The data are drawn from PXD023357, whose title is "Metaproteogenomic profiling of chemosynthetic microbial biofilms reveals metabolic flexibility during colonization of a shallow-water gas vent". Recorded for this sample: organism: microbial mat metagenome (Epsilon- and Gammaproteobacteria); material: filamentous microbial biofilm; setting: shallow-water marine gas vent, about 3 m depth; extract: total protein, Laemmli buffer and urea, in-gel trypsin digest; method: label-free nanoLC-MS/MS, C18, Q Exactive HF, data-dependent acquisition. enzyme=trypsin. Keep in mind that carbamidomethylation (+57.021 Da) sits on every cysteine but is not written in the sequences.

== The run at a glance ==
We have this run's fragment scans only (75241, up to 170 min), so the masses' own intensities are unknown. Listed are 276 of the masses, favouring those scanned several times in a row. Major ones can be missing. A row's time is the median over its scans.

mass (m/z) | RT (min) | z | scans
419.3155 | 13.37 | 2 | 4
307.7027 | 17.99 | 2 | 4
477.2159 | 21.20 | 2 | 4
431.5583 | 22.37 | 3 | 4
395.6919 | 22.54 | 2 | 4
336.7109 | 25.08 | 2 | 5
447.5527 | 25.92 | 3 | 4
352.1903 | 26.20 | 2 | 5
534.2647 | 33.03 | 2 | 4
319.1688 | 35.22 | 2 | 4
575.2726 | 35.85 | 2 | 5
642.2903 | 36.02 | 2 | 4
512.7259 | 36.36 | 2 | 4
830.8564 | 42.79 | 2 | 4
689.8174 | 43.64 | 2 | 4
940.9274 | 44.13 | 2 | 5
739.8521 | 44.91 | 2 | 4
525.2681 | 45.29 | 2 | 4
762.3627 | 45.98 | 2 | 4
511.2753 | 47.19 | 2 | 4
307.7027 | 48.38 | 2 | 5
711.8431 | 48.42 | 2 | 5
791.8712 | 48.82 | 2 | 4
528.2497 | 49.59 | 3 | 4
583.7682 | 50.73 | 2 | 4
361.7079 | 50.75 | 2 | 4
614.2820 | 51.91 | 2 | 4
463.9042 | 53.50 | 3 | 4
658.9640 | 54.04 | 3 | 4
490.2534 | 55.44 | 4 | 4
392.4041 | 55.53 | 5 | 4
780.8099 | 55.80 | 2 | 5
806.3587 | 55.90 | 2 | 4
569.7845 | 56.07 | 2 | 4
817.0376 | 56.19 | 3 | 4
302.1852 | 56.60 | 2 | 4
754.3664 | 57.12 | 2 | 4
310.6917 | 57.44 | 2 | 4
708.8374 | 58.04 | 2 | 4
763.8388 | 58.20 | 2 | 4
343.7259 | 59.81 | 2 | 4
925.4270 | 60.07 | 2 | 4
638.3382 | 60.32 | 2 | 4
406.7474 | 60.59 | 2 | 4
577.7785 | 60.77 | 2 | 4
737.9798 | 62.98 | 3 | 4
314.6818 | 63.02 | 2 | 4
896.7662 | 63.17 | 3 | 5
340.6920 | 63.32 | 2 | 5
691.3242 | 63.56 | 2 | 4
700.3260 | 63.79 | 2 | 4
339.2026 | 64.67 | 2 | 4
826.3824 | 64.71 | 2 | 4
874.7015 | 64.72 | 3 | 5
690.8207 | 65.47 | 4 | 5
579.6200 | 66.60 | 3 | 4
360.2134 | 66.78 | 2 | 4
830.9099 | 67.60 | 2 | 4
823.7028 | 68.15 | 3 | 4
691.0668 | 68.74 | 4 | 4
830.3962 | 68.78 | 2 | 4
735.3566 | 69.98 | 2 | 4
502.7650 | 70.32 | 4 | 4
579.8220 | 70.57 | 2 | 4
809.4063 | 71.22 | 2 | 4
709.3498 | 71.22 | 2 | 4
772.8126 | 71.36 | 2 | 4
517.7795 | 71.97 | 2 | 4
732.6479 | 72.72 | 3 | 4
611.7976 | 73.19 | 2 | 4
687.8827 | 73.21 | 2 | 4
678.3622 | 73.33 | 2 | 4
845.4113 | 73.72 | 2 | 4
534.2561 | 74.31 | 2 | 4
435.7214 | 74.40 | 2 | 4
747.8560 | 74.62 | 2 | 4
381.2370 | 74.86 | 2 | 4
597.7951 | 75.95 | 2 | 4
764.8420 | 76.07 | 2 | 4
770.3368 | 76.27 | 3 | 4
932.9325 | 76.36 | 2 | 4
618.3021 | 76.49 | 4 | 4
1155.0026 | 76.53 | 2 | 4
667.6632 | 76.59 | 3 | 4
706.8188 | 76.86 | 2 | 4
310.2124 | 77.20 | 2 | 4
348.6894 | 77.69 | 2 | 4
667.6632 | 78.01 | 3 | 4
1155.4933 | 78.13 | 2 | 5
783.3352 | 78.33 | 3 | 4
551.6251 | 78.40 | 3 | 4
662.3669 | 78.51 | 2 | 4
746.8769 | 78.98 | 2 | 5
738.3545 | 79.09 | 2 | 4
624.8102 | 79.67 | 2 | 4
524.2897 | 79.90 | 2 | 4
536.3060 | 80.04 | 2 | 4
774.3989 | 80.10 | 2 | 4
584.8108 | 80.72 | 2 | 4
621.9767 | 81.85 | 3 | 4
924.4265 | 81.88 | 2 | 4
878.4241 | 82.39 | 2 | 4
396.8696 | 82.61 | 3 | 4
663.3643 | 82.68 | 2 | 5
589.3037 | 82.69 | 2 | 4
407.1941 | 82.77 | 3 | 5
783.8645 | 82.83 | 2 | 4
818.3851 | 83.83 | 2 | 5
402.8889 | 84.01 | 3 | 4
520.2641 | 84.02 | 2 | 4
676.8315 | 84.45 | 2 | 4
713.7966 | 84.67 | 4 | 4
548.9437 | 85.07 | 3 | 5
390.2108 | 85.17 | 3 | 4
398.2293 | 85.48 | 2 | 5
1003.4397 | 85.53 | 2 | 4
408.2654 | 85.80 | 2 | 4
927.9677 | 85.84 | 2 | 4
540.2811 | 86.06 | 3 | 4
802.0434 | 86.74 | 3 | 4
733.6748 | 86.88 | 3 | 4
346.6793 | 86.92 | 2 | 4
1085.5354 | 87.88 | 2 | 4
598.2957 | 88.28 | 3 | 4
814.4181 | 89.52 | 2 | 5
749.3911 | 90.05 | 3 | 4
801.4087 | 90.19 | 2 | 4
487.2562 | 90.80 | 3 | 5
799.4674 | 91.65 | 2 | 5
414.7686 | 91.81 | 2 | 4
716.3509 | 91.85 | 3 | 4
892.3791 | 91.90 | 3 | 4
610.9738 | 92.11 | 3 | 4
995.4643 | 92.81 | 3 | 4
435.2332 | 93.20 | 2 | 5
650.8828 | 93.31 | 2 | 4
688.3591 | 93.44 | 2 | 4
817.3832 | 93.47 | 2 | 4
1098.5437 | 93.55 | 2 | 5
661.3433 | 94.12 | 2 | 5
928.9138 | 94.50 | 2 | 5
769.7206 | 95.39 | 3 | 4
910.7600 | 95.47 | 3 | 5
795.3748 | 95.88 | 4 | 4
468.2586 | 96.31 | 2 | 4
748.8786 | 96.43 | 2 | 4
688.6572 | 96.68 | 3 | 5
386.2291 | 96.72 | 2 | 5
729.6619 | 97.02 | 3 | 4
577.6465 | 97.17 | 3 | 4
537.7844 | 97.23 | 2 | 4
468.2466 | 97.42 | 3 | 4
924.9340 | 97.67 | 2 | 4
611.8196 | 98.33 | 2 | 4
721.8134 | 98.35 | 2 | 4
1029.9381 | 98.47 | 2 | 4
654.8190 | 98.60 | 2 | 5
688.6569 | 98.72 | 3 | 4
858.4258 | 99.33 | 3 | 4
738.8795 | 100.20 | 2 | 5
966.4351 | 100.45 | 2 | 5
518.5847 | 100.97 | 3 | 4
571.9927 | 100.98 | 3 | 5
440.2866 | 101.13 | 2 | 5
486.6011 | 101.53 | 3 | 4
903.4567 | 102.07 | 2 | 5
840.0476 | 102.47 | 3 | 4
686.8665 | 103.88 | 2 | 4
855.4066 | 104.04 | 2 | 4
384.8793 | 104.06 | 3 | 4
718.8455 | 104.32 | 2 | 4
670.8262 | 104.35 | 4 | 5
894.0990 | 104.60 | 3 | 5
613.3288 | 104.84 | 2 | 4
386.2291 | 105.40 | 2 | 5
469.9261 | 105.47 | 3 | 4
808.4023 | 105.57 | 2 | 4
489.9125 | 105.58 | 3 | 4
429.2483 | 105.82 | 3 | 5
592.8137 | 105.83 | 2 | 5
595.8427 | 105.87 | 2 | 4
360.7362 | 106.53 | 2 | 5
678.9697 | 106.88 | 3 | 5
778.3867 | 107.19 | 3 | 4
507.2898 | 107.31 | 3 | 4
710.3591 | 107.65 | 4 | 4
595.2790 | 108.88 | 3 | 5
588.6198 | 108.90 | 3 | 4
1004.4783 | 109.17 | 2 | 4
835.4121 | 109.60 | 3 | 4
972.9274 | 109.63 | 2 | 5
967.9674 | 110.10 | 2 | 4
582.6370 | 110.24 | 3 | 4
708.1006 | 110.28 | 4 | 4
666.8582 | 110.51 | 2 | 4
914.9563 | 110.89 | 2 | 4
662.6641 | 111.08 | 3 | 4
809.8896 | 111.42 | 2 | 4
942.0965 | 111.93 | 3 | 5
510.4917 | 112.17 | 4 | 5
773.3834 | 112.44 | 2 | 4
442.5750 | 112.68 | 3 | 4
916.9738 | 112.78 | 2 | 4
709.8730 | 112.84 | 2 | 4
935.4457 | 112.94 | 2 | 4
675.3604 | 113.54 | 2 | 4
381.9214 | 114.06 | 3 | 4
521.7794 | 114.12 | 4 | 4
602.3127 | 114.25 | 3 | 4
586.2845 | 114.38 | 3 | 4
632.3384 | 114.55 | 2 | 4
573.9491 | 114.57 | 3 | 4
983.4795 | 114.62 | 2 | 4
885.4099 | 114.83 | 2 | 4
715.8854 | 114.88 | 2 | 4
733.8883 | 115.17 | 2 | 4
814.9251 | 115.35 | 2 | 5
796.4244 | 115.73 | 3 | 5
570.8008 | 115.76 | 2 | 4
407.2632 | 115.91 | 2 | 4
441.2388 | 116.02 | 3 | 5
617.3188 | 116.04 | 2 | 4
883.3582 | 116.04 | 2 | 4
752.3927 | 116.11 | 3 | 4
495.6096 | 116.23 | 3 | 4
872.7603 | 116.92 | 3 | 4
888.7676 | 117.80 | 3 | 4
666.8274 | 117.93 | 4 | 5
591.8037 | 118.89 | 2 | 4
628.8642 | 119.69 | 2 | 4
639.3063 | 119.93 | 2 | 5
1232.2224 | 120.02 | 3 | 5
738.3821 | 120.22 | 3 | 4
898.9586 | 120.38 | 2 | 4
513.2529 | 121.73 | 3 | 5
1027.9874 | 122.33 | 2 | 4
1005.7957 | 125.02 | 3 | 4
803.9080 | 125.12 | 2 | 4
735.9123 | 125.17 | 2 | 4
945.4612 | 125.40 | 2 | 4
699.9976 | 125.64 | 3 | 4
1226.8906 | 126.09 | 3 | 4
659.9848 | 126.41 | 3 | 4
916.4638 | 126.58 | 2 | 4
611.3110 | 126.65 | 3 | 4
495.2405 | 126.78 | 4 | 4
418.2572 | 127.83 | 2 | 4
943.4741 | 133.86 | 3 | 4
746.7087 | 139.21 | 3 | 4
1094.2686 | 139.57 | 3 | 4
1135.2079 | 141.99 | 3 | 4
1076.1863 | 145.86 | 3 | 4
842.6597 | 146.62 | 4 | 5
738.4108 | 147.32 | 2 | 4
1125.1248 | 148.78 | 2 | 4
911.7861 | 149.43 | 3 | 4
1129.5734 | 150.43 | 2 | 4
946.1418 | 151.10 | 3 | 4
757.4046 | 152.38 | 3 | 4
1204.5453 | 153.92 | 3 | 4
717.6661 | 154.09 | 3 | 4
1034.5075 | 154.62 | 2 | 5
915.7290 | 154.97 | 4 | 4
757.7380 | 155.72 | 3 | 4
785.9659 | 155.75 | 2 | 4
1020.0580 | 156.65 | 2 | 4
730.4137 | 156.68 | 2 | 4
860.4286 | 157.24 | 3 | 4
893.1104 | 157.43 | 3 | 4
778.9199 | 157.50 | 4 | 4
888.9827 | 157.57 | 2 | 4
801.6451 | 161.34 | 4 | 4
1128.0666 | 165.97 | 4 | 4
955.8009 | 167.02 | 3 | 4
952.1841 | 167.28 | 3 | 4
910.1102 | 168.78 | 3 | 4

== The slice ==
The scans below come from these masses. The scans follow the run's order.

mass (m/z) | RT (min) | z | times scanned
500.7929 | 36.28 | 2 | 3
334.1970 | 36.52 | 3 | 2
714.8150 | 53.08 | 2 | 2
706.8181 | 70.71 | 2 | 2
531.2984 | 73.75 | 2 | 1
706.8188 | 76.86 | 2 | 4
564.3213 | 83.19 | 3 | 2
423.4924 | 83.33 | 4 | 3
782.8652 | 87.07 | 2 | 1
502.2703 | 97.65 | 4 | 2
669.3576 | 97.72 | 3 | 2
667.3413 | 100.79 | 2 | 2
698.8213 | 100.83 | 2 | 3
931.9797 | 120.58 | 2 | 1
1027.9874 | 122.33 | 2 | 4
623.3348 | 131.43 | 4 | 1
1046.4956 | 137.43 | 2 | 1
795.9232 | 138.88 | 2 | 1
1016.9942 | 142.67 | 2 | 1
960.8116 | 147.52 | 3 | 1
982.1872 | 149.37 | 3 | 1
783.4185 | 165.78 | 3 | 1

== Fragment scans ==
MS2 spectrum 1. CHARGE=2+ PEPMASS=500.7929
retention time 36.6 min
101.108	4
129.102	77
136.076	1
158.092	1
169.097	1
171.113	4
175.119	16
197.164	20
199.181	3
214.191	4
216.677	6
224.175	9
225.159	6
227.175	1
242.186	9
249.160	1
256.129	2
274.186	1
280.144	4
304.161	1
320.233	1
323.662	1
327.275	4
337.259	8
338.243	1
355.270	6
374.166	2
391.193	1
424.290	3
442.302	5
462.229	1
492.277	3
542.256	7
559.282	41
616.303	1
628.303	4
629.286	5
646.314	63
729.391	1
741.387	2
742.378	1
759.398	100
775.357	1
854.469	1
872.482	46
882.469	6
Best candidate: KLISPASER [secure, 99%]
Assigned peaks: 175.119 -> y(1) | 304.161 -> y(2) | 391.193 -> y(3) | 462.229 -> y(4) | 559.282 -> y(5) | 280.144 -> y(5)(2+) | 646.314 -> y(6) | 323.662 -> y(6)(2+) | 759.398 -> y(7) | 872.482 -> y(8) | 242.186 -> b(2) | 355.270 -> b(3) | 442.302 -> b(4) | 158.092 -> y(1)-NH3 | 374.166 -> y(3)-NH3 | 542.256 -> y(5)-NH3 | 628.303 -> y(6)-H2O | 629.286 -> y(6)-NH3 | 741.387 -> y(7)-H2O | 742.378 -> y(7)-NH3 | 854.469 -> y(8)-H2O | 224.175 -> b(2)-H2O | 225.159 -> b(2)-NH3 | 337.259 -> b(3)-H2O | 338.243 -> b(3)-NH3 | 424.290 -> b(4)-H2O | 101.108 -> a(1) | 214.191 -> a(2) | 327.275 -> a(3) | 492.277 -> prec-NH3(2+) | 169.097 -> internal PA | 199.181 -> internal LI-CO | 227.175 -> internal LI | 256.129 -> internal SPA

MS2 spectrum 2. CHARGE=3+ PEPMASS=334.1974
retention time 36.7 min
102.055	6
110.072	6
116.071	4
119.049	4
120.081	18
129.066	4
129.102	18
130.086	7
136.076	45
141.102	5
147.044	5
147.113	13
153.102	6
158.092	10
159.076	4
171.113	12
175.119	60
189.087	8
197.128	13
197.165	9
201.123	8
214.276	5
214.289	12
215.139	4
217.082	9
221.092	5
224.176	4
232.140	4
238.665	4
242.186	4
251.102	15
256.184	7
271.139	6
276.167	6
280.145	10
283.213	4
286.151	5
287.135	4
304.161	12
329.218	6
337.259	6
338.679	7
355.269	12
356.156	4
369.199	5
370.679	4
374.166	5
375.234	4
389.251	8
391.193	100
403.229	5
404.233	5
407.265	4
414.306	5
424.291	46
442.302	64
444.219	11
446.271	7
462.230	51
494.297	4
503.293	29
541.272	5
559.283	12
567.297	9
Same neutral mass as scan 1, in a different charge state and at about the same time. Shared peaks include that scan's b(3), b(4), y(1), y(2), y(3), y(4), y(5) and y(5)(2+).
Best candidate: KLISPASER [secure, 99%]
Assigned peaks: 175.119 -> y(1) | 304.161 -> y(2) | 391.193 -> y(3) | 462.230 -> y(4) | 559.283 -> y(5) | 280.145 -> y(5)(2+) | 242.186 -> b(2) | 355.269 -> b(3) | 442.302 -> b(4) | 158.092 -> y(1)-NH3 | 286.151 -> y(2)-H2O | 287.135 -> y(2)-NH3 | 374.166 -> y(3)-NH3 | 444.219 -> y(4)-H2O | 541.272 -> y(5)-H2O | 271.139 -> y(5)-H2O(2+) | 224.176 -> b(2)-H2O | 337.259 -> b(3)-H2O | 424.291 -> b(4)-H2O | 414.306 -> a(4) | 159.076 -> internal AS | 189.087 -> internal SE-CO | 201.123 -> internal IS | 217.082 -> internal SE | 102.055 -> E immonium

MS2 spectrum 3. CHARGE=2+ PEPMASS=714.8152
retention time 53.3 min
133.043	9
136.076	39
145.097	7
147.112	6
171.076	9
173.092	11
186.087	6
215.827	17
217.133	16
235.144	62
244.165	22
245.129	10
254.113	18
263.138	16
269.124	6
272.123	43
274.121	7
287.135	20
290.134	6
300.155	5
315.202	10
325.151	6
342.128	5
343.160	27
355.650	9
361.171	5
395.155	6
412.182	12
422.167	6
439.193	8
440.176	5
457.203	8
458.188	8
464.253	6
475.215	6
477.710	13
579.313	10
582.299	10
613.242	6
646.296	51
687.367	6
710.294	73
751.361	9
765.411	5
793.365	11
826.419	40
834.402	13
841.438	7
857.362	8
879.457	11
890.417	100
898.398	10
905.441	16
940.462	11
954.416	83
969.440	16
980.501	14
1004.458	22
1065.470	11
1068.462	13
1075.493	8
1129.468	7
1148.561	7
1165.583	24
Best candidate: STTANPFPSM[Oxidation]M[Oxidation]GR [secure, 99%]
Assigned peaks: 613.242 -> y(5) | 710.294 -> y(6) | 355.650 -> y(6)(2+) | 857.362 -> y(7) | 954.416 -> y(8) | 477.710 -> y(8)(2+) | 1068.462 -> y(9) | 290.134 -> b(3) | 361.171 -> b(4) | 475.215 -> b(5) | 646.296 -> y(6)-CH4SO | 793.365 -> y(7)-CH4SO | 890.417 -> y(8)-CH4SO | 1004.458 -> y(9)-CH4SO | 1075.493 -> y(10)-CH4SO | 171.076 -> b(2)-H2O | 272.123 -> b(3)-H2O | 343.160 -> b(4)-H2O | 457.203 -> b(5)-H2O | 458.188 -> b(5)-NH3 | 269.124 -> internal TAN-H2O | 287.135 -> internal TAN

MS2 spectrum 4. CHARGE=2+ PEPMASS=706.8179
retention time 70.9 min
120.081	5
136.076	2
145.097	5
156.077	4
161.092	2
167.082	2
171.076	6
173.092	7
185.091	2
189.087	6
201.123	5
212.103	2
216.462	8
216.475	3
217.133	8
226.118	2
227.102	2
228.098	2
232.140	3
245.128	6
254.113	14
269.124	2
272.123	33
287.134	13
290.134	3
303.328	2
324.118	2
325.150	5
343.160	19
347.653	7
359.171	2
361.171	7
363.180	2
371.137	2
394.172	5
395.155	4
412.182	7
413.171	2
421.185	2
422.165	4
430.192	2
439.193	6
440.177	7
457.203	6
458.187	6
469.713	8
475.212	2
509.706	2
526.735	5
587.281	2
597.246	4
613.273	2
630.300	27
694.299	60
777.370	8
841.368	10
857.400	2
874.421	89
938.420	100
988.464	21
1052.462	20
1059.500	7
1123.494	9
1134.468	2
Against scan 3, this peptide measures about 15.99 Da lighter. Recurring here: scan 3's b(3), b(4) and b(5). Shifted by that mass, divided by the ion's charge: scan 3's y(5) to 597.246, y(6) to 694.299, y(6)(2+) to 347.653, y(7) to 841.368, y(8) to 938.420.
Best candidate: STTANPFPSM[Oxidation]MGR [probable, 90%] or STTANPFPSMM[Oxidation]GR [outside chance, 10%]
Too few site-determining ions to place the modification firmly.
Assigned peaks (best match): 232.140 -> y(2) | 363.180 -> y(3) | 597.246 -> y(5) | 694.299 -> y(6) | 347.653 -> y(6)(2+) | 841.368 -> y(7) | 421.185 -> y(7)(2+) | 938.420 -> y(8) | 469.713 -> y(8)(2+) | 1052.462 -> y(9) | 526.735 -> y(9)(2+) | 1123.494 -> y(10) | 189.087 -> b(2) | 290.134 -> b(3) | 361.171 -> b(4) | 475.212 -> b(5) | 630.300 -> y(6)-CH4SO | 777.370 -> y(7)-CH4SO | 412.182 -> y(7)-H2O(2+) | 874.421 -> y(8)-CH4SO | 988.464 -> y(9)-CH4SO | 1059.500 -> y(10)-CH4SO | 171.076 -> b(2)-H2O | 272.123 -> b(3)-H2O | 343.160 -> b(4)-H2O | 457.203 -> b(5)-H2O | 458.187 -> b(5)-NH3 | 161.092 -> a(2) | 145.097 -> internal TA-CO | 167.082 -> internal PS-H2O | 173.092 -> internal TA | 185.091 -> internal PS | 212.103 -> internal NP | 217.133 -> internal PF-CO | 245.128 -> internal PF | 269.124 -> internal TAN-H2O | 287.134 -> internal TAN | 359.171 -> internal NPF | 120.081 -> F immonium

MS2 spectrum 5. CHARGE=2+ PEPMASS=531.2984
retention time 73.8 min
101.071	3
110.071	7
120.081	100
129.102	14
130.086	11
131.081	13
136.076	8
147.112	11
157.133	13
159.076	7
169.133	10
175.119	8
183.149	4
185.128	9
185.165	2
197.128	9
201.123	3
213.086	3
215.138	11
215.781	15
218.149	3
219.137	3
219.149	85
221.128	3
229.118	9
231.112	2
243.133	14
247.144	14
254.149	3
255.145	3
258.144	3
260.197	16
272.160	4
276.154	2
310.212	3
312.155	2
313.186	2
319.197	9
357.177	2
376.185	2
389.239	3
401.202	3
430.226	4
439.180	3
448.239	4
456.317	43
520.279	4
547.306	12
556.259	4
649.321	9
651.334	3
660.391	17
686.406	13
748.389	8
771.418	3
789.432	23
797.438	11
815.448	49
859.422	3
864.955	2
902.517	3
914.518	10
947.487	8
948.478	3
Best candidate: SALEIVETAK selected as M+1 [secure, 99%]
Assigned peaks: 147.112 -> y(1) | 218.149 -> y(2) | 319.197 -> y(3) | 448.239 -> y(4) | 547.306 -> y(5) | 660.391 -> y(6) | 789.432 -> y(7) | 902.517 -> y(8) | 159.076 -> b(2) | 272.160 -> b(3) | 401.202 -> b(4) | 129.102 -> y(1)-H2O | 130.086 -> y(1)-NH3 | 201.123 -> y(2)-NH3 | 430.226 -> y(4)-H2O | 771.418 -> y(7)-H2O | 254.149 -> b(3)-H2O | 131.081 -> a(2)

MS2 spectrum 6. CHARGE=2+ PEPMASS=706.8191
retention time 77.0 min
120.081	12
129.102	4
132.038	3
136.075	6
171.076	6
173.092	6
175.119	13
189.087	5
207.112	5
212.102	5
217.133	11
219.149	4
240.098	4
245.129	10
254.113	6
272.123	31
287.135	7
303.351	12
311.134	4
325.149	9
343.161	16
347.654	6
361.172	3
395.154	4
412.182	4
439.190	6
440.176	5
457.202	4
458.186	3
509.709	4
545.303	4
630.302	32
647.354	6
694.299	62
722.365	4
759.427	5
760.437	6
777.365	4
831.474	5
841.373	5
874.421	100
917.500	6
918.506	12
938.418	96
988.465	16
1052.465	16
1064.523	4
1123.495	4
Same precursor as scan 4, but 6 min later. Shared peaks include scan 4's b(2), b(4), y(6), y(6)(2+), y(7), y(8), y(9) and y(10).
Best candidate: STTANPFPSM[Oxidation]MGR [uncertain, 60%] or STTANPFPSMM[Oxidation]GR [outside chance, 35%]
Too few site-determining ions to place the modification firmly.
Assigned peaks (best match): 175.119 -> y(1) | 694.299 -> y(6) | 347.654 -> y(6)(2+) | 841.373 -> y(7) | 938.418 -> y(8) | 1052.465 -> y(9) | 1123.495 -> y(10) | 189.087 -> b(2) | 361.172 -> b(4) | 630.302 -> y(6)-CH4SO | 777.365 -> y(7)-CH4SO | 412.182 -> y(7)-H2O(2+) | 874.421 -> y(8)-CH4SO | 988.465 -> y(9)-CH4SO | 171.076 -> b(2)-H2O | 272.123 -> b(3)-H2O | 343.161 -> b(4)-H2O | 457.202 -> b(5)-H2O | 458.186 -> b(5)-NH3 | 173.092 -> internal TA | 212.102 -> internal NP | 217.133 -> internal PF-CO | 245.129 -> internal PF | 287.135 -> internal TAN | 120.081 -> F immonium

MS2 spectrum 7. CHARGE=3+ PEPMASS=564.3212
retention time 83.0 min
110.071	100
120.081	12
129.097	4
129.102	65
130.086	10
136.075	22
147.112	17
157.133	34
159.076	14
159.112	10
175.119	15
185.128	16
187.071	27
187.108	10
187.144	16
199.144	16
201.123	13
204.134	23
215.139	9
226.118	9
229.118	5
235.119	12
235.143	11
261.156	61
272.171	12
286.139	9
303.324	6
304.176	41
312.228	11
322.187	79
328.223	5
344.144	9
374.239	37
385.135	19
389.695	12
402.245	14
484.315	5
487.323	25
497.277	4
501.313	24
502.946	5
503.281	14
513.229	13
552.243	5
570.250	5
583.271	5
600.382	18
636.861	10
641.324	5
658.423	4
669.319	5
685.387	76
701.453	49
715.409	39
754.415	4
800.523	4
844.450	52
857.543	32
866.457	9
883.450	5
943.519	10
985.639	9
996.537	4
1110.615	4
Best candidate: ALHPGDDKGVTILIGGK [secure, 99%]
Assigned peaks: 147.112 -> y(1) | 204.134 -> y(2) | 261.156 -> y(3) | 374.239 -> y(4) | 487.323 -> y(5) | 701.453 -> y(7) | 800.523 -> y(8) | 857.543 -> y(9) | 985.639 -> y(10) | 636.861 -> y(13)(2+) | 685.387 -> y(14)(2+) | 502.946 -> y(15)(3+) | 185.128 -> b(2) | 322.187 -> b(3) | 129.102 -> y(1)-H2O | 130.086 -> y(1)-NH3 | 187.108 -> y(2)-NH3 | 484.315 -> y(10)-H2O(2+) | 304.176 -> b(3)-H2O | 157.133 -> a(2) | 187.144 -> internal TI-CO | 201.123 -> internal VT | 215.139 -> internal TI | 235.119 -> internal HP | 328.223 -> internal TIL | 385.135 -> internal PGDD | 513.229 -> internal PGDDK | 570.250 -> internal PGDDKG | 110.071 -> H immonium

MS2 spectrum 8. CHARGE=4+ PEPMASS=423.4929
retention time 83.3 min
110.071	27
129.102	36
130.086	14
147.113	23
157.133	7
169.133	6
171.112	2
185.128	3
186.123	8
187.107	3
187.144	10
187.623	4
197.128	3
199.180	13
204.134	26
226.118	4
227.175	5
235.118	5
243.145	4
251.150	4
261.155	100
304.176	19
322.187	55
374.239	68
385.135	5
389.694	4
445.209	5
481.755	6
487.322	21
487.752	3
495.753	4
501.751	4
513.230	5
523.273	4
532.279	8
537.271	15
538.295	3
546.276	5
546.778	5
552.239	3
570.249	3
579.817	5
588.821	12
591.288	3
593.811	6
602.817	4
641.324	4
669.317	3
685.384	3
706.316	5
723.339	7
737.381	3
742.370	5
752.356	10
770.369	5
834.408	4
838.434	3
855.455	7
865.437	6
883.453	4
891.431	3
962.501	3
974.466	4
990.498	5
Same neutral mass as scan 7, at another charge and at about the same time. The peaks in common include that scan's b(2), b(3), y(1), y(2), y(3), y(4), y(5) and y(14)(2+).
Best candidate: ALHPGDDKGVTILIGGK [secure, 99%]
Assigned peaks: 147.113 -> y(1) | 204.134 -> y(2) | 261.155 -> y(3) | 374.239 -> y(4) | 187.623 -> y(4)(2+) | 487.322 -> y(5) | 685.384 -> y(14)(2+) | 185.128 -> b(2) | 322.187 -> b(3) | 591.288 -> b(6) | 706.316 -> b(7) | 834.408 -> b(8) | 891.431 -> b(9) | 990.498 -> b(10) | 495.753 -> b(10)(2+) | 546.276 -> b(11)(2+) | 602.817 -> b(12)(2+) | 129.102 -> y(1)-H2O | 130.086 -> y(1)-NH3 | 186.123 -> y(2)-H2O | 187.107 -> y(2)-NH3 | 243.145 -> y(3)-H2O | 304.176 -> b(3)-H2O | 537.271 -> b(11)-H2O(2+) | 593.811 -> b(12)-H2O(2+) | 157.133 -> a(2) | 962.501 -> a(10) | 171.112 -> internal IG | 199.180 -> internal IL-CO | 227.175 -> internal IL | 235.118 -> internal HP | 251.150 -> internal LH | 385.135 -> internal PGDD | 513.230 -> internal PGDDK | 570.249 -> internal PGDDKG | 110.071 -> H immonium | 546.778 -> b(11)(2+) isotope

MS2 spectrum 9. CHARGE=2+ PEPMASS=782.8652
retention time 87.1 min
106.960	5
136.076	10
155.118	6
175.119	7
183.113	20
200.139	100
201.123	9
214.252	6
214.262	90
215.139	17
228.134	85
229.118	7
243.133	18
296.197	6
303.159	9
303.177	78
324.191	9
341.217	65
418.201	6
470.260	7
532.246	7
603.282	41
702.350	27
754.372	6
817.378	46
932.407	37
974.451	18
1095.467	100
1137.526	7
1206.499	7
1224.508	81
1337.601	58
Best candidate: NLLEYDDVANDQR [secure, 99%]
Assigned peaks: 175.119 -> y(1) | 303.177 -> y(2) | 418.201 -> y(3) | 532.246 -> y(4) | 603.282 -> y(5) | 702.350 -> y(6) | 817.378 -> y(7) | 932.407 -> y(8) | 1095.467 -> y(9) | 1224.508 -> y(10) | 1337.601 -> y(11) | 228.134 -> b(2) | 341.217 -> b(3) | 470.260 -> b(4) | 1206.499 -> y(10)-H2O | 324.191 -> b(3)-NH3 | 200.139 -> a(2) | 215.139 -> internal LE-CO | 243.133 -> internal LE | 136.076 -> Y immonium

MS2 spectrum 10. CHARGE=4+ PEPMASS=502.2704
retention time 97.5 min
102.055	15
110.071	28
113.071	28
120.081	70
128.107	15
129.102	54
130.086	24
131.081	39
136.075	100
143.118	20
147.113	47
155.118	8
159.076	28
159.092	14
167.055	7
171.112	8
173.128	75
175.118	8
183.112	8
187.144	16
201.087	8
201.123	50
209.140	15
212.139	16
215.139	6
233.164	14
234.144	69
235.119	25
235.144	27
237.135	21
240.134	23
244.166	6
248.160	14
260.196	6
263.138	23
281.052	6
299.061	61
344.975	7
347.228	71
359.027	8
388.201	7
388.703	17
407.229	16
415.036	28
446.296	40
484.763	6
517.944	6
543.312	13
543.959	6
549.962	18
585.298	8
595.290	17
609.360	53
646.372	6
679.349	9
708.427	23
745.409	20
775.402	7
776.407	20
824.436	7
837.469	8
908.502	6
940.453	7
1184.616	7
Best candidate: GTVTPHTKFEAEVYVLSK [secure, 99%]
Assigned peaks: 147.113 -> y(1) | 234.144 -> y(2) | 347.228 -> y(3) | 446.296 -> y(4) | 609.360 -> y(5) | 708.427 -> y(6) | 837.469 -> y(7) | 908.502 -> y(8) | 1184.616 -> y(10) | 824.436 -> y(14)(2+) | 549.962 -> y(14)(3+) | 159.076 -> b(2) | 585.298 -> b(11)(2+) | 129.102 -> y(1)-H2O | 130.086 -> y(1)-NH3 | 215.139 -> y(4)-NH3(2+) | 240.134 -> b(3)-H2O | 131.081 -> a(2) | 173.128 -> internal TV-CO | 183.112 -> internal TV-H2O | 201.087 -> internal EA | 201.123 -> internal TV | 235.119 -> internal PH | 235.144 -> internal VY-CO | 263.138 -> internal VY | 102.055 -> E immonium | 110.071 -> H immonium | 120.081 -> F immonium | 136.075 -> Y immonium

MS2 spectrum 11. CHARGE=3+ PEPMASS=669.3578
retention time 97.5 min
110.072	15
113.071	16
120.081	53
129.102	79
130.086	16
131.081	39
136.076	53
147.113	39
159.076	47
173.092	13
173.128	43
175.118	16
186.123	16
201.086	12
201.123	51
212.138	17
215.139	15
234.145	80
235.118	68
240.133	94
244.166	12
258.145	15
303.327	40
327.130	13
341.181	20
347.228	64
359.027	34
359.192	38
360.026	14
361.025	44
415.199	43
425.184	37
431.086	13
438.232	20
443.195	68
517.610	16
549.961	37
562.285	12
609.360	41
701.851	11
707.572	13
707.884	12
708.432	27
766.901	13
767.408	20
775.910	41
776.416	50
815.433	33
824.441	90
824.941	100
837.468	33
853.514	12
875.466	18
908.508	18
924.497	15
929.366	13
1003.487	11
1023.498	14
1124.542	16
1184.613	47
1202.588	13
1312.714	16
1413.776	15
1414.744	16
The same neutral mass as scan 10, in a different charge state and at about the same time. The peaks in common include scan 10's y(2), y(3), y(5), y(6), y(7), y(8), y(10) and y(14)(2+).
Best candidate: GTVTPHTKFEAEVYVLSK [secure, 99%]
Assigned peaks: 147.113 -> y(1) | 234.145 -> y(2) | 347.228 -> y(3) | 609.360 -> y(5) | 708.432 -> y(6) | 837.468 -> y(7) | 908.508 -> y(8) | 1184.613 -> y(10) | 1312.714 -> y(11) | 775.910 -> y(13)(2+) | 824.441 -> y(14)(2+) | 924.497 -> y(16)(2+) | 159.076 -> b(2) | 258.145 -> b(3) | 359.192 -> b(4) | 129.102 -> y(1)-H2O | 130.086 -> y(1)-NH3 | 215.139 -> y(4)-NH3(2+) | 766.901 -> y(13)-H2O(2+) | 815.433 -> y(14)-H2O(2+) | 240.133 -> b(3)-H2O | 341.181 -> b(4)-H2O | 438.232 -> b(5)-H2O | 131.081 -> a(2) | 173.092 -> internal EA-CO | 173.128 -> internal TV-CO | 201.086 -> internal EA | 201.123 -> internal TV | 235.118 -> internal PH | 110.072 -> H immonium | 120.081 -> F immonium | 136.076 -> Y immonium | 767.408 -> y(13)-H2O(2+) isotope | 776.416 -> y(13)(2+) isotope | 824.941 -> y(14)(2+) isotope

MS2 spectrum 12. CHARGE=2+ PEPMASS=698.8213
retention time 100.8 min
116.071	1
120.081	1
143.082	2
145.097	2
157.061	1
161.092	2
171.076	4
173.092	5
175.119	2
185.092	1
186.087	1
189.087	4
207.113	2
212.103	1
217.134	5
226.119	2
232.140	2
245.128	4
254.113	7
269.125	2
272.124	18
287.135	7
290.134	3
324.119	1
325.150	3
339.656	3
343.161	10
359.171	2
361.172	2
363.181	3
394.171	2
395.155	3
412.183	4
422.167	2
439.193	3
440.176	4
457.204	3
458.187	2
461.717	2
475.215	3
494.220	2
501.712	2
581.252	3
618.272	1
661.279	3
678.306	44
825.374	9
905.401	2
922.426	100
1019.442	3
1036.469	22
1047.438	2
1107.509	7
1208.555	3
Relative to scan 4, this peptide measures about 15.99 Da lighter. Recurring here: scan 4's b(2), b(3), b(4), b(5), y(2) and y(3). Shifted by that mass, divided by the ion's charge: that scan's y(5) to 581.252, y(6) to 678.306, y(6)(2+) to 339.656, y(7) to 825.374, y(8) to 922.426.
Best candidate: STTANPFPSMMGR [secure, 99%]
Assigned peaks: 175.119 -> y(1) | 232.140 -> y(2) | 363.181 -> y(3) | 494.220 -> y(4) | 581.252 -> y(5) | 678.306 -> y(6) | 339.656 -> y(6)(2+) | 825.374 -> y(7) | 922.426 -> y(8) | 461.717 -> y(8)(2+) | 1036.469 -> y(9) | 1107.509 -> y(10) | 1208.555 -> y(11) | 189.087 -> b(2) | 290.134 -> b(3) | 361.172 -> b(4) | 475.215 -> b(5) | 661.279 -> y(6)-NH3 | 905.401 -> y(8)-NH3 | 1019.442 -> y(9)-NH3 | 171.076 -> b(2)-H2O | 272.124 -> b(3)-H2O | 343.161 -> b(4)-H2O | 457.204 -> b(5)-H2O | 458.187 -> b(5)-NH3 | 161.092 -> a(2) | 145.097 -> internal TA-CO | 173.092 -> internal TA | 185.092 -> internal PS | 186.087 -> internal AN | 212.103 -> internal NP | 217.134 -> internal PF-CO | 245.128 -> internal PF | 269.125 -> internal TAN-H2O | 287.135 -> internal TAN | 359.171 -> internal NPF | 120.081 -> F immonium

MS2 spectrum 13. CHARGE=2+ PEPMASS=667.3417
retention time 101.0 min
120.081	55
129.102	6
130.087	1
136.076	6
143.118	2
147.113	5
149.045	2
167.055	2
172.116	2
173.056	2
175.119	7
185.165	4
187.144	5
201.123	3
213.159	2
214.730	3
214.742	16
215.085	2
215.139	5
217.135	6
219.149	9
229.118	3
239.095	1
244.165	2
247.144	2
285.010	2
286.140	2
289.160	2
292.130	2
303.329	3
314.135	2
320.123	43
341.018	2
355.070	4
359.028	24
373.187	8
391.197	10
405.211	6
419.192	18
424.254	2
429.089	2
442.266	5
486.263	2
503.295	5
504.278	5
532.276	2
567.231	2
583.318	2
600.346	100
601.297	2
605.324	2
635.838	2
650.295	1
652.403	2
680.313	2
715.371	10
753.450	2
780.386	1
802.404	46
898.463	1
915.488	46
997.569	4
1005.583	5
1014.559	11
Best candidate: M[Oxidation]TAVLSPAAATER [favoured, 65%]
Assigned peaks: 175.119 -> y(1) | 405.211 -> y(3) | 715.371 -> y(7) | 802.404 -> y(8) | 915.488 -> y(9) | 1014.559 -> y(10) | 320.123 -> b(3) | 419.192 -> b(4) | 532.276 -> b(5) | 898.463 -> y(9)-NH3 | 601.297 -> b(6)-H2O | 292.130 -> a(3) | 391.197 -> a(4)

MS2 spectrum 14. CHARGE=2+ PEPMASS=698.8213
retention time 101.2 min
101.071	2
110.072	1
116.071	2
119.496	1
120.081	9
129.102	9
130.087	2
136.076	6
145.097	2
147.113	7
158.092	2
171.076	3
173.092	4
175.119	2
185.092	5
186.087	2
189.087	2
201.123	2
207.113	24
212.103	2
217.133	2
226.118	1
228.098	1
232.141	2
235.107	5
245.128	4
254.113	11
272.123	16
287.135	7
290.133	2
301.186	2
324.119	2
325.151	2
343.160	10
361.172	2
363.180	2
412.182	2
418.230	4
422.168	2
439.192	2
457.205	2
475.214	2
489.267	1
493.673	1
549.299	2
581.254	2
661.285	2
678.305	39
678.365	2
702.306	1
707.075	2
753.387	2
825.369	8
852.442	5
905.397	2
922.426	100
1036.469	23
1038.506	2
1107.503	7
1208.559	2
The same precursor as scan 12 and at about the same time. Shared peaks include scan 12's y(3), y(5), y(6), y(7), y(8), y(9), y(10) and y(11).
Best candidate: STTANPFPSMMGR [secure, 99%]
Assigned peaks: 175.119 -> y(1) | 232.141 -> y(2) | 363.180 -> y(3) | 581.254 -> y(5) | 678.305 -> y(6) | 825.369 -> y(7) | 922.426 -> y(8) | 1036.469 -> y(9) | 1107.503 -> y(10) | 1208.559 -> y(11) | 189.087 -> b(2) | 290.133 -> b(3) | 361.172 -> b(4) | 475.214 -> b(5) | 158.092 -> y(1)-NH3 | 661.285 -> y(6)-NH3 | 905.397 -> y(8)-NH3 | 171.076 -> b(2)-H2O | 272.123 -> b(3)-H2O | 343.160 -> b(4)-H2O | 457.205 -> b(5)-H2O | 702.306 -> b(7)-NH3 | 145.097 -> internal TA-CO | 173.092 -> internal TA | 185.092 -> internal PS | 186.087 -> internal AN | 212.103 -> internal NP | 217.133 -> internal PF-CO | 245.128 -> internal PF | 287.135 -> internal TAN | 120.081 -> F immonium

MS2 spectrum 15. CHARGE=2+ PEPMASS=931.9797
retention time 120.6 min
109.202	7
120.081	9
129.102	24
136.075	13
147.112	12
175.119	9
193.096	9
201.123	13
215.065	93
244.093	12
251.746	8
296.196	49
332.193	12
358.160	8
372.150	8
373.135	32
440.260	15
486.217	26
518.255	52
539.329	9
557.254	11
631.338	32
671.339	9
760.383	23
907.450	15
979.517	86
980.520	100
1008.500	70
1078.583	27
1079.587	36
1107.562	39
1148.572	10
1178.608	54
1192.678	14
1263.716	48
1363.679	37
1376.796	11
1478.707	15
Best candidate: VTLADGQAVTFEIGEGQK [secure, 99%]
Assigned peaks: 147.112 -> y(1) | 332.193 -> y(3) | 518.255 -> y(5) | 631.338 -> y(6) | 760.383 -> y(7) | 907.450 -> y(8) | 1008.500 -> y(9) | 1107.562 -> y(10) | 1178.608 -> y(11) | 1363.679 -> y(13) | 1478.707 -> y(14) | 201.123 -> b(2) | 129.102 -> y(1)-H2O | 296.196 -> b(3)-H2O | 244.093 -> internal ADG | 372.150 -> internal ADGQ | 120.081 -> F immonium

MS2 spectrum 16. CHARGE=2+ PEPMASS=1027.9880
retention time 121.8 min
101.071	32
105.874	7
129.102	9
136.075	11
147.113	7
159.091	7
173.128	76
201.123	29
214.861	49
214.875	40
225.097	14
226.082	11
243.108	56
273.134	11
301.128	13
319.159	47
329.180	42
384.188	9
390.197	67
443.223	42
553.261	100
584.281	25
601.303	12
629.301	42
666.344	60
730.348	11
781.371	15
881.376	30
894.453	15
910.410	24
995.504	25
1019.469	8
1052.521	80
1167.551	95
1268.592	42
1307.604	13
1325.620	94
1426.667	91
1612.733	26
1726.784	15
Best candidate: SIQNWTGTN[Deamidated]GTLDIYAGDK [secure, 99%]
Assigned peaks: 147.113 -> y(1) | 319.159 -> y(3) | 390.197 -> y(4) | 553.261 -> y(5) | 666.344 -> y(6) | 781.371 -> y(7) | 894.453 -> y(8) | 995.504 -> y(9) | 1052.521 -> y(10) | 1167.551 -> y(11) | 584.281 -> y(11)(2+) | 1268.592 -> y(12) | 1325.620 -> y(13) | 1426.667 -> y(14) | 1612.733 -> y(15) | 1726.784 -> y(16) | 201.123 -> b(2) | 329.180 -> b(3) | 443.223 -> b(4) | 629.301 -> b(5) | 730.348 -> b(6) | 129.102 -> y(1)-H2O | 1307.604 -> y(13)-H2O | 173.128 -> a(2) | 601.303 -> a(5) | 1019.469 -> prec-NH3(2+) | 243.108 -> internal QN | 273.134 -> internal NW-CO | 301.128 -> internal NW | 101.071 -> Q immonium | 136.075 -> Y immonium | 159.091 -> W immonium

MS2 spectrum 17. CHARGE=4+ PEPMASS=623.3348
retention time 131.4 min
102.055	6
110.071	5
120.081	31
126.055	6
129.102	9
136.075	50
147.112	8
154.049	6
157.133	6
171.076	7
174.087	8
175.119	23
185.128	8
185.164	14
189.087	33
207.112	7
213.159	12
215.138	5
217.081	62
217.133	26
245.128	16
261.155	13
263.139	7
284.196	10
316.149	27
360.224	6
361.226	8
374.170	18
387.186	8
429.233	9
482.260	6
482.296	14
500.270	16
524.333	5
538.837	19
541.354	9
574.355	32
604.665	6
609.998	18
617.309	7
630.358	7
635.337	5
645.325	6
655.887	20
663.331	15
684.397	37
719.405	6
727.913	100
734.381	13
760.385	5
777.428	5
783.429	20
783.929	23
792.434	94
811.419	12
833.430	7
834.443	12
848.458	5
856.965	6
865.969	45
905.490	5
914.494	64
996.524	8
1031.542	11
Best candidate: SEVIAYPFESGYAITLAHPLRR [secure, 99%]
Assigned peaks: 175.119 -> y(1) | 541.354 -> y(4) | 482.296 -> y(8)(2+) | 538.837 -> y(9)(2+) | 574.355 -> y(10)(2+) | 655.887 -> y(11)(2+) | 684.397 -> y(12)(2+) | 727.913 -> y(13)(2+) | 792.434 -> y(14)(2+) | 865.969 -> y(15)(2+) | 914.494 -> y(16)(2+) | 609.998 -> y(16)(3+) | 1031.542 -> y(18)(2+) | 217.081 -> b(2) | 316.149 -> b(3) | 429.233 -> b(4) | 500.270 -> b(5) | 663.331 -> b(6) | 760.385 -> b(7) | 524.333 -> y(4)-NH3 | 719.405 -> y(13)-NH3(2+) | 783.429 -> y(14)-H2O(2+) | 783.929 -> y(14)-NH3(2+) | 856.965 -> y(15)-H2O(2+) | 905.490 -> y(16)-H2O(2+) | 482.260 -> b(5)-H2O | 645.325 -> b(6)-H2O | 189.087 -> a(2) | 635.337 -> a(6) | 157.133 -> internal IA-CO | 185.128 -> internal IA | 185.164 -> internal VI-CO | 213.159 -> internal VI | 215.138 -> internal IT | 217.133 -> internal PF-CO | 245.128 -> internal PF | 284.196 -> internal VIA | 374.170 -> internal PFE | 102.055 -> E immonium | 110.071 -> H immonium | 120.081 -> F immonium | 136.075 -> Y immonium

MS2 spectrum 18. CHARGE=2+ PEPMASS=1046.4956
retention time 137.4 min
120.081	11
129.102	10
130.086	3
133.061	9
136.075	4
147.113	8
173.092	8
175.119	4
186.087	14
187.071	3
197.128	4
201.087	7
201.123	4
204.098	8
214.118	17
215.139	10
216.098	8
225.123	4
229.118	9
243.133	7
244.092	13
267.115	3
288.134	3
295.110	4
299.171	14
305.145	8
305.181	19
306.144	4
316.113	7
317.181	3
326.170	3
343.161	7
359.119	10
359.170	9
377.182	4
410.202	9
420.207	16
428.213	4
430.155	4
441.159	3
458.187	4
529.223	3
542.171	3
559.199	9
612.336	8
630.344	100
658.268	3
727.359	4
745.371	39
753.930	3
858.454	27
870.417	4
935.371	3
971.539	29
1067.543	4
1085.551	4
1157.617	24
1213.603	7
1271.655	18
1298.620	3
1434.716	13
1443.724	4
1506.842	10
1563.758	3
Best candidate: VNEN[Deamidated]AEYNWLIDPIDGTK [secure, 99%]
Assigned peaks: 147.113 -> y(1) | 305.181 -> y(3) | 420.207 -> y(4) | 630.344 -> y(6) | 745.371 -> y(7) | 858.454 -> y(8) | 971.539 -> y(9) | 1157.617 -> y(10) | 1271.655 -> y(11) | 1434.716 -> y(12) | 1563.758 -> y(13) | 214.118 -> b(2) | 343.161 -> b(3) | 458.187 -> b(4) | 529.223 -> b(5) | 658.268 -> b(6) | 935.371 -> b(8) | 129.102 -> y(1)-H2O | 130.086 -> y(1)-NH3 | 612.336 -> y(6)-H2O | 727.359 -> y(7)-H2O | 441.159 -> b(4)-NH3 | 173.092 -> internal AE-CO | 187.071 -> internal N[Deamidated]A | 201.087 -> internal AE | 201.123 -> internal ID-CO | 216.098 -> internal NE-CO | 229.118 -> internal ID | 244.092 -> internal NE | 316.113 -> internal EN[Deamidated]A | 326.170 -> internal IDP | 359.119 -> internal NEN[Deamidated] | 430.155 -> internal NEN[Deamidated]A | 136.075 -> Y immonium

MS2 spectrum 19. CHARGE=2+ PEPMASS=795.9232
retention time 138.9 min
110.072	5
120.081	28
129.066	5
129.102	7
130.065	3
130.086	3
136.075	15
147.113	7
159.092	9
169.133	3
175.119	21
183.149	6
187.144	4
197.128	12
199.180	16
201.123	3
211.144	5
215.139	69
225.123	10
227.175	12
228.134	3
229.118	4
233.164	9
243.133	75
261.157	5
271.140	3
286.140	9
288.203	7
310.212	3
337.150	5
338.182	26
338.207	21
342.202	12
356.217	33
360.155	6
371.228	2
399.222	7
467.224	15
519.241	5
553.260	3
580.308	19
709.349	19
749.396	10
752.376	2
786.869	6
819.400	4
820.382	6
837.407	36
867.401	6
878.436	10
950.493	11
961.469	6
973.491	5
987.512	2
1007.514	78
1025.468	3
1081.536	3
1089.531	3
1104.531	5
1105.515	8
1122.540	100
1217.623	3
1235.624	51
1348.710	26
Best candidate: EILLDGLQELEYR [secure, 99%]
Assigned peaks: 175.119 -> y(1) | 338.182 -> y(2) | 467.224 -> y(3) | 580.308 -> y(4) | 709.349 -> y(5) | 837.407 -> y(6) | 950.493 -> y(7) | 1007.514 -> y(8) | 1122.540 -> y(9) | 1235.624 -> y(10) | 1348.710 -> y(11) | 243.133 -> b(2) | 356.217 -> b(3) | 819.400 -> y(6)-H2O | 820.382 -> y(6)-NH3 | 1104.531 -> y(9)-H2O | 1105.515 -> y(9)-NH3 | 553.260 -> y(9)-NH3(2+) | 1217.623 -> y(10)-H2O | 225.123 -> b(2)-H2O | 338.207 -> b(3)-H2O | 215.139 -> a(2) | 199.180 -> internal IL-CO | 201.123 -> internal LD-CO | 227.175 -> internal IL | 229.118 -> internal LD | 286.140 -> internal LDG | 342.202 -> internal LLD | 399.222 -> internal LLDG | 136.075 -> Y immonium

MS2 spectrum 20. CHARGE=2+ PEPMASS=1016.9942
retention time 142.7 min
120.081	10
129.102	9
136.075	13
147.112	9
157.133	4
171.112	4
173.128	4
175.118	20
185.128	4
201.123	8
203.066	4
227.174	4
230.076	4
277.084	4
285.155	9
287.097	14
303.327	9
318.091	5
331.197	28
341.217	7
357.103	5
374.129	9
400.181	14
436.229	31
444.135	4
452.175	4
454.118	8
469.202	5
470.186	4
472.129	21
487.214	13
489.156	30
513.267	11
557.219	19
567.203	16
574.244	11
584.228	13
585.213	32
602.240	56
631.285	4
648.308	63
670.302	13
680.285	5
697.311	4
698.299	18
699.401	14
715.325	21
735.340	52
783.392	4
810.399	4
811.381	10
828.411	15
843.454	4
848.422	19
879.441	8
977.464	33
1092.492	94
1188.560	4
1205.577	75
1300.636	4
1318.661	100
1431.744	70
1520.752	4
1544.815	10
Best candidate: DSN[Deamidated]GNIILIDELSPDNFR [secure, 98%]
Assigned peaks: 175.118 -> y(1) | 436.229 -> y(3) | 648.308 -> y(5) | 735.340 -> y(6) | 848.422 -> y(7) | 977.464 -> y(8) | 1092.492 -> y(9) | 1205.577 -> y(10) | 1318.661 -> y(11) | 1431.744 -> y(12) | 1544.815 -> y(13) | 203.066 -> b(2) | 318.091 -> b(3) | 489.156 -> b(5) | 602.240 -> b(6) | 715.325 -> b(7) | 828.411 -> b(8) | 631.285 -> y(5)-NH3 | 1188.560 -> y(10)-NH3 | 357.103 -> b(4)-H2O | 472.129 -> b(5)-NH3 | 584.228 -> b(6)-H2O | 585.213 -> b(6)-NH3 | 697.311 -> b(7)-H2O | 698.299 -> b(7)-NH3 | 810.399 -> b(8)-H2O | 811.381 -> b(8)-NH3 | 574.244 -> a(6) | 173.128 -> internal LS-CO | 201.123 -> internal LS | 227.174 -> internal II | 230.076 -> internal DN | 285.155 -> internal GNI | 287.097 -> internal N[Deamidated]GN | 341.217 -> internal NII | 374.129 -> internal SN[Deamidated]GN | 400.181 -> internal N[Deamidated]GNI | 120.081 -> F immonium

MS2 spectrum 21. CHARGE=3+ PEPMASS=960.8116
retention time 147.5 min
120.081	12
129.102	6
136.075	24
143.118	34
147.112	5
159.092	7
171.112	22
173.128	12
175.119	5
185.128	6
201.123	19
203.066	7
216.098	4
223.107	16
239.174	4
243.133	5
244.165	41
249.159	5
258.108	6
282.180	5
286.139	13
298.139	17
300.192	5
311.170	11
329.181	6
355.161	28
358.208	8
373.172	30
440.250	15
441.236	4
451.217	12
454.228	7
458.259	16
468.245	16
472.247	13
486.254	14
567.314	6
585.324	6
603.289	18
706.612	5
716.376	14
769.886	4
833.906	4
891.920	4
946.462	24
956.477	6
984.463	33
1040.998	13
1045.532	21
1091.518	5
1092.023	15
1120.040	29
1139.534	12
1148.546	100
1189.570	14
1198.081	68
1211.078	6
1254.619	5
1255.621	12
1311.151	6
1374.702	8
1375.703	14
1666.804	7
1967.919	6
Best candidate: GLDSLVGGTIWDEYSNKVTELMNNPK [secure, 99%]
Assigned peaks: 147.112 -> y(1) | 244.165 -> y(2) | 358.208 -> y(3) | 472.247 -> y(4) | 603.289 -> y(5) | 716.376 -> y(6) | 946.462 -> y(8) | 1045.532 -> y(9) | 1374.702 -> y(12) | 1666.804 -> y(14) | 833.906 -> y(14)(2+) | 1967.919 -> y(16) | 984.463 -> y(16)(2+) | 1040.998 -> y(17)(2+) | 1091.518 -> y(18)(2+) | 1120.040 -> y(19)(2+) | 1148.546 -> y(20)(2+) | 1198.081 -> y(21)(2+) | 1254.619 -> y(22)(2+) | 171.112 -> b(2) | 286.139 -> b(3) | 373.172 -> b(4) | 486.254 -> b(5) | 585.324 -> b(6) | 129.102 -> y(1)-H2O | 1139.534 -> y(20)-H2O(2+) | 1189.570 -> y(21)-NH3(2+) | 355.161 -> b(4)-H2O | 468.245 -> b(5)-H2O | 567.314 -> b(6)-H2O | 143.118 -> a(2) | 458.259 -> a(5) | 173.128 -> internal SL-CO | 201.123 -> internal SL | 203.066 -> internal DS | 216.098 -> internal GGT | 243.133 -> internal EL | 282.180 -> internal SLV-H2O | 300.192 -> internal SLV | 329.181 -> internal GGTI | 136.075 -> Y immonium | 159.092 -> W immonium

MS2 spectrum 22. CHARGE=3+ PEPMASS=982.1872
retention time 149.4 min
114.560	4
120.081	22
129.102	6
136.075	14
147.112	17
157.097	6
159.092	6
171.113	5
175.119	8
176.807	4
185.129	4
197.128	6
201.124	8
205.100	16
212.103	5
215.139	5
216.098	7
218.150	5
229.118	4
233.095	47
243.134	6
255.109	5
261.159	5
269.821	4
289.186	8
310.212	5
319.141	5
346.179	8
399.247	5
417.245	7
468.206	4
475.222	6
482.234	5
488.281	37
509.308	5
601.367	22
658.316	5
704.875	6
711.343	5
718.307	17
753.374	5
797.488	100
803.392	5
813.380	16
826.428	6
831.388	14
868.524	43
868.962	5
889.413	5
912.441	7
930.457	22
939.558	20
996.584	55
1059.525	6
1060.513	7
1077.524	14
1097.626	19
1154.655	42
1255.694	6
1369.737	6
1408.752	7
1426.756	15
Best candidate: TMLEGADLVFISAGLGGGTGTGAAPVIAQAAK [secure, 99%]
Assigned peaks: 147.112 -> y(1) | 218.150 -> y(2) | 289.186 -> y(3) | 417.245 -> y(4) | 488.281 -> y(5) | 601.367 -> y(6) | 797.488 -> y(8) | 399.247 -> y(8)(2+) | 868.524 -> y(9) | 939.558 -> y(10) | 996.584 -> y(11) | 1097.626 -> y(12) | 1154.655 -> y(13) | 1255.694 -> y(14) | 1369.737 -> y(16) | 1426.756 -> y(17) | 233.095 -> b(2) | 346.179 -> b(3) | 475.222 -> b(4) | 718.307 -> b(7) | 831.388 -> b(8) | 930.457 -> b(9) | 1077.524 -> b(10) | 129.102 -> y(1)-H2O | 201.124 -> y(2)-NH3 | 1408.752 -> y(17)-H2O | 704.875 -> y(17)-H2O(2+) | 868.962 -> y(21)-H2O(2+) | 813.380 -> b(8)-H2O | 912.441 -> b(9)-H2O | 1059.525 -> b(10)-H2O | 205.100 -> a(2) | 803.392 -> a(8) | 171.113 -> internal GL | 185.129 -> internal IA | 197.128 -> internal PV | 215.139 -> internal LE-CO | 216.098 -> internal SAG | 229.118 -> internal DL | 243.134 -> internal LE | 261.159 -> internal FI | 310.212 -> internal PVI | 509.308 -> internal PVIAQ | 120.081 -> F immonium

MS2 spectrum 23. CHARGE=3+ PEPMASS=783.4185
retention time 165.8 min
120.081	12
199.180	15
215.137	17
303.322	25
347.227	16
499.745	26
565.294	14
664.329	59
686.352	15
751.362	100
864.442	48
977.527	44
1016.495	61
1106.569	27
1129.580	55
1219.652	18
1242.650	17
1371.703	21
Best candidate: ARQESITTELIEIISGMESLK [probable, 90%]
Assigned peaks: 347.227 -> y(3) | 664.329 -> y(6) | 751.362 -> y(7) | 864.442 -> y(8) | 977.527 -> y(9) | 1106.569 -> y(10) | 1219.652 -> y(11) | 1016.495 -> b(9) | 1129.580 -> b(10) | 565.294 -> b(10)(2+) | 1242.650 -> b(11) | 1371.703 -> b(12) | 686.352 -> b(12)(2+) | 499.745 -> b(9)-H2O(2+) | 215.137 -> internal IT

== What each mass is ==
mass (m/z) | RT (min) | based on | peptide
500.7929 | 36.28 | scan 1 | KLISPASER
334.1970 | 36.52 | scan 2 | KLISPASER
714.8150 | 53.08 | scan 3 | STTANPFPSM[Oxidation]M[Oxidation]GR
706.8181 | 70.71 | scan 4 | STTANPFPSM[Oxidation]MGR (site uncertain)
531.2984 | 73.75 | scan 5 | SALEIVETAK selected as M+1
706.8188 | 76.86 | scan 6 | STTANPFPSM[Oxidation]MGR (site uncertain)
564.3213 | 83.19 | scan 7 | ALHPGDDKGVTILIGGK
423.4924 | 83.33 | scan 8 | ALHPGDDKGVTILIGGK
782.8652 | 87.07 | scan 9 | NLLEYDDVANDQR
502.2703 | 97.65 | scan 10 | GTVTPHTKFEAEVYVLSK
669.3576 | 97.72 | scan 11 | GTVTPHTKFEAEVYVLSK
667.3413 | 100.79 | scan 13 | M[Oxidation]TAVLSPAAATER (uncertain)
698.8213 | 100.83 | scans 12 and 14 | STTANPFPSMMGR
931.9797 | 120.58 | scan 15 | VTLADGQAVTFEIGEGQK
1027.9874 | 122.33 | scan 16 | SIQNWTGTN[Deamidated]GTLDIYAGDK
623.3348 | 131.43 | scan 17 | SEVIAYPFESGYAITLAHPLRR
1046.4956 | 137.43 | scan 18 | VNEN[Deamidated]AEYNWLIDPIDGTK
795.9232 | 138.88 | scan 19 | EILLDGLQELEYR
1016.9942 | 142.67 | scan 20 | DSN[Deamidated]GNIILIDELSPDNFR
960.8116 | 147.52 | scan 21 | GLDSLVGGTIWDEYSNKVTELMNNPK
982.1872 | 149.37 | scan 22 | TMLEGADLVFISAGLGGGTGTGAAPVIAQAAK
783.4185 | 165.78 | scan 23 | ARQESITTELIEIISGMESLK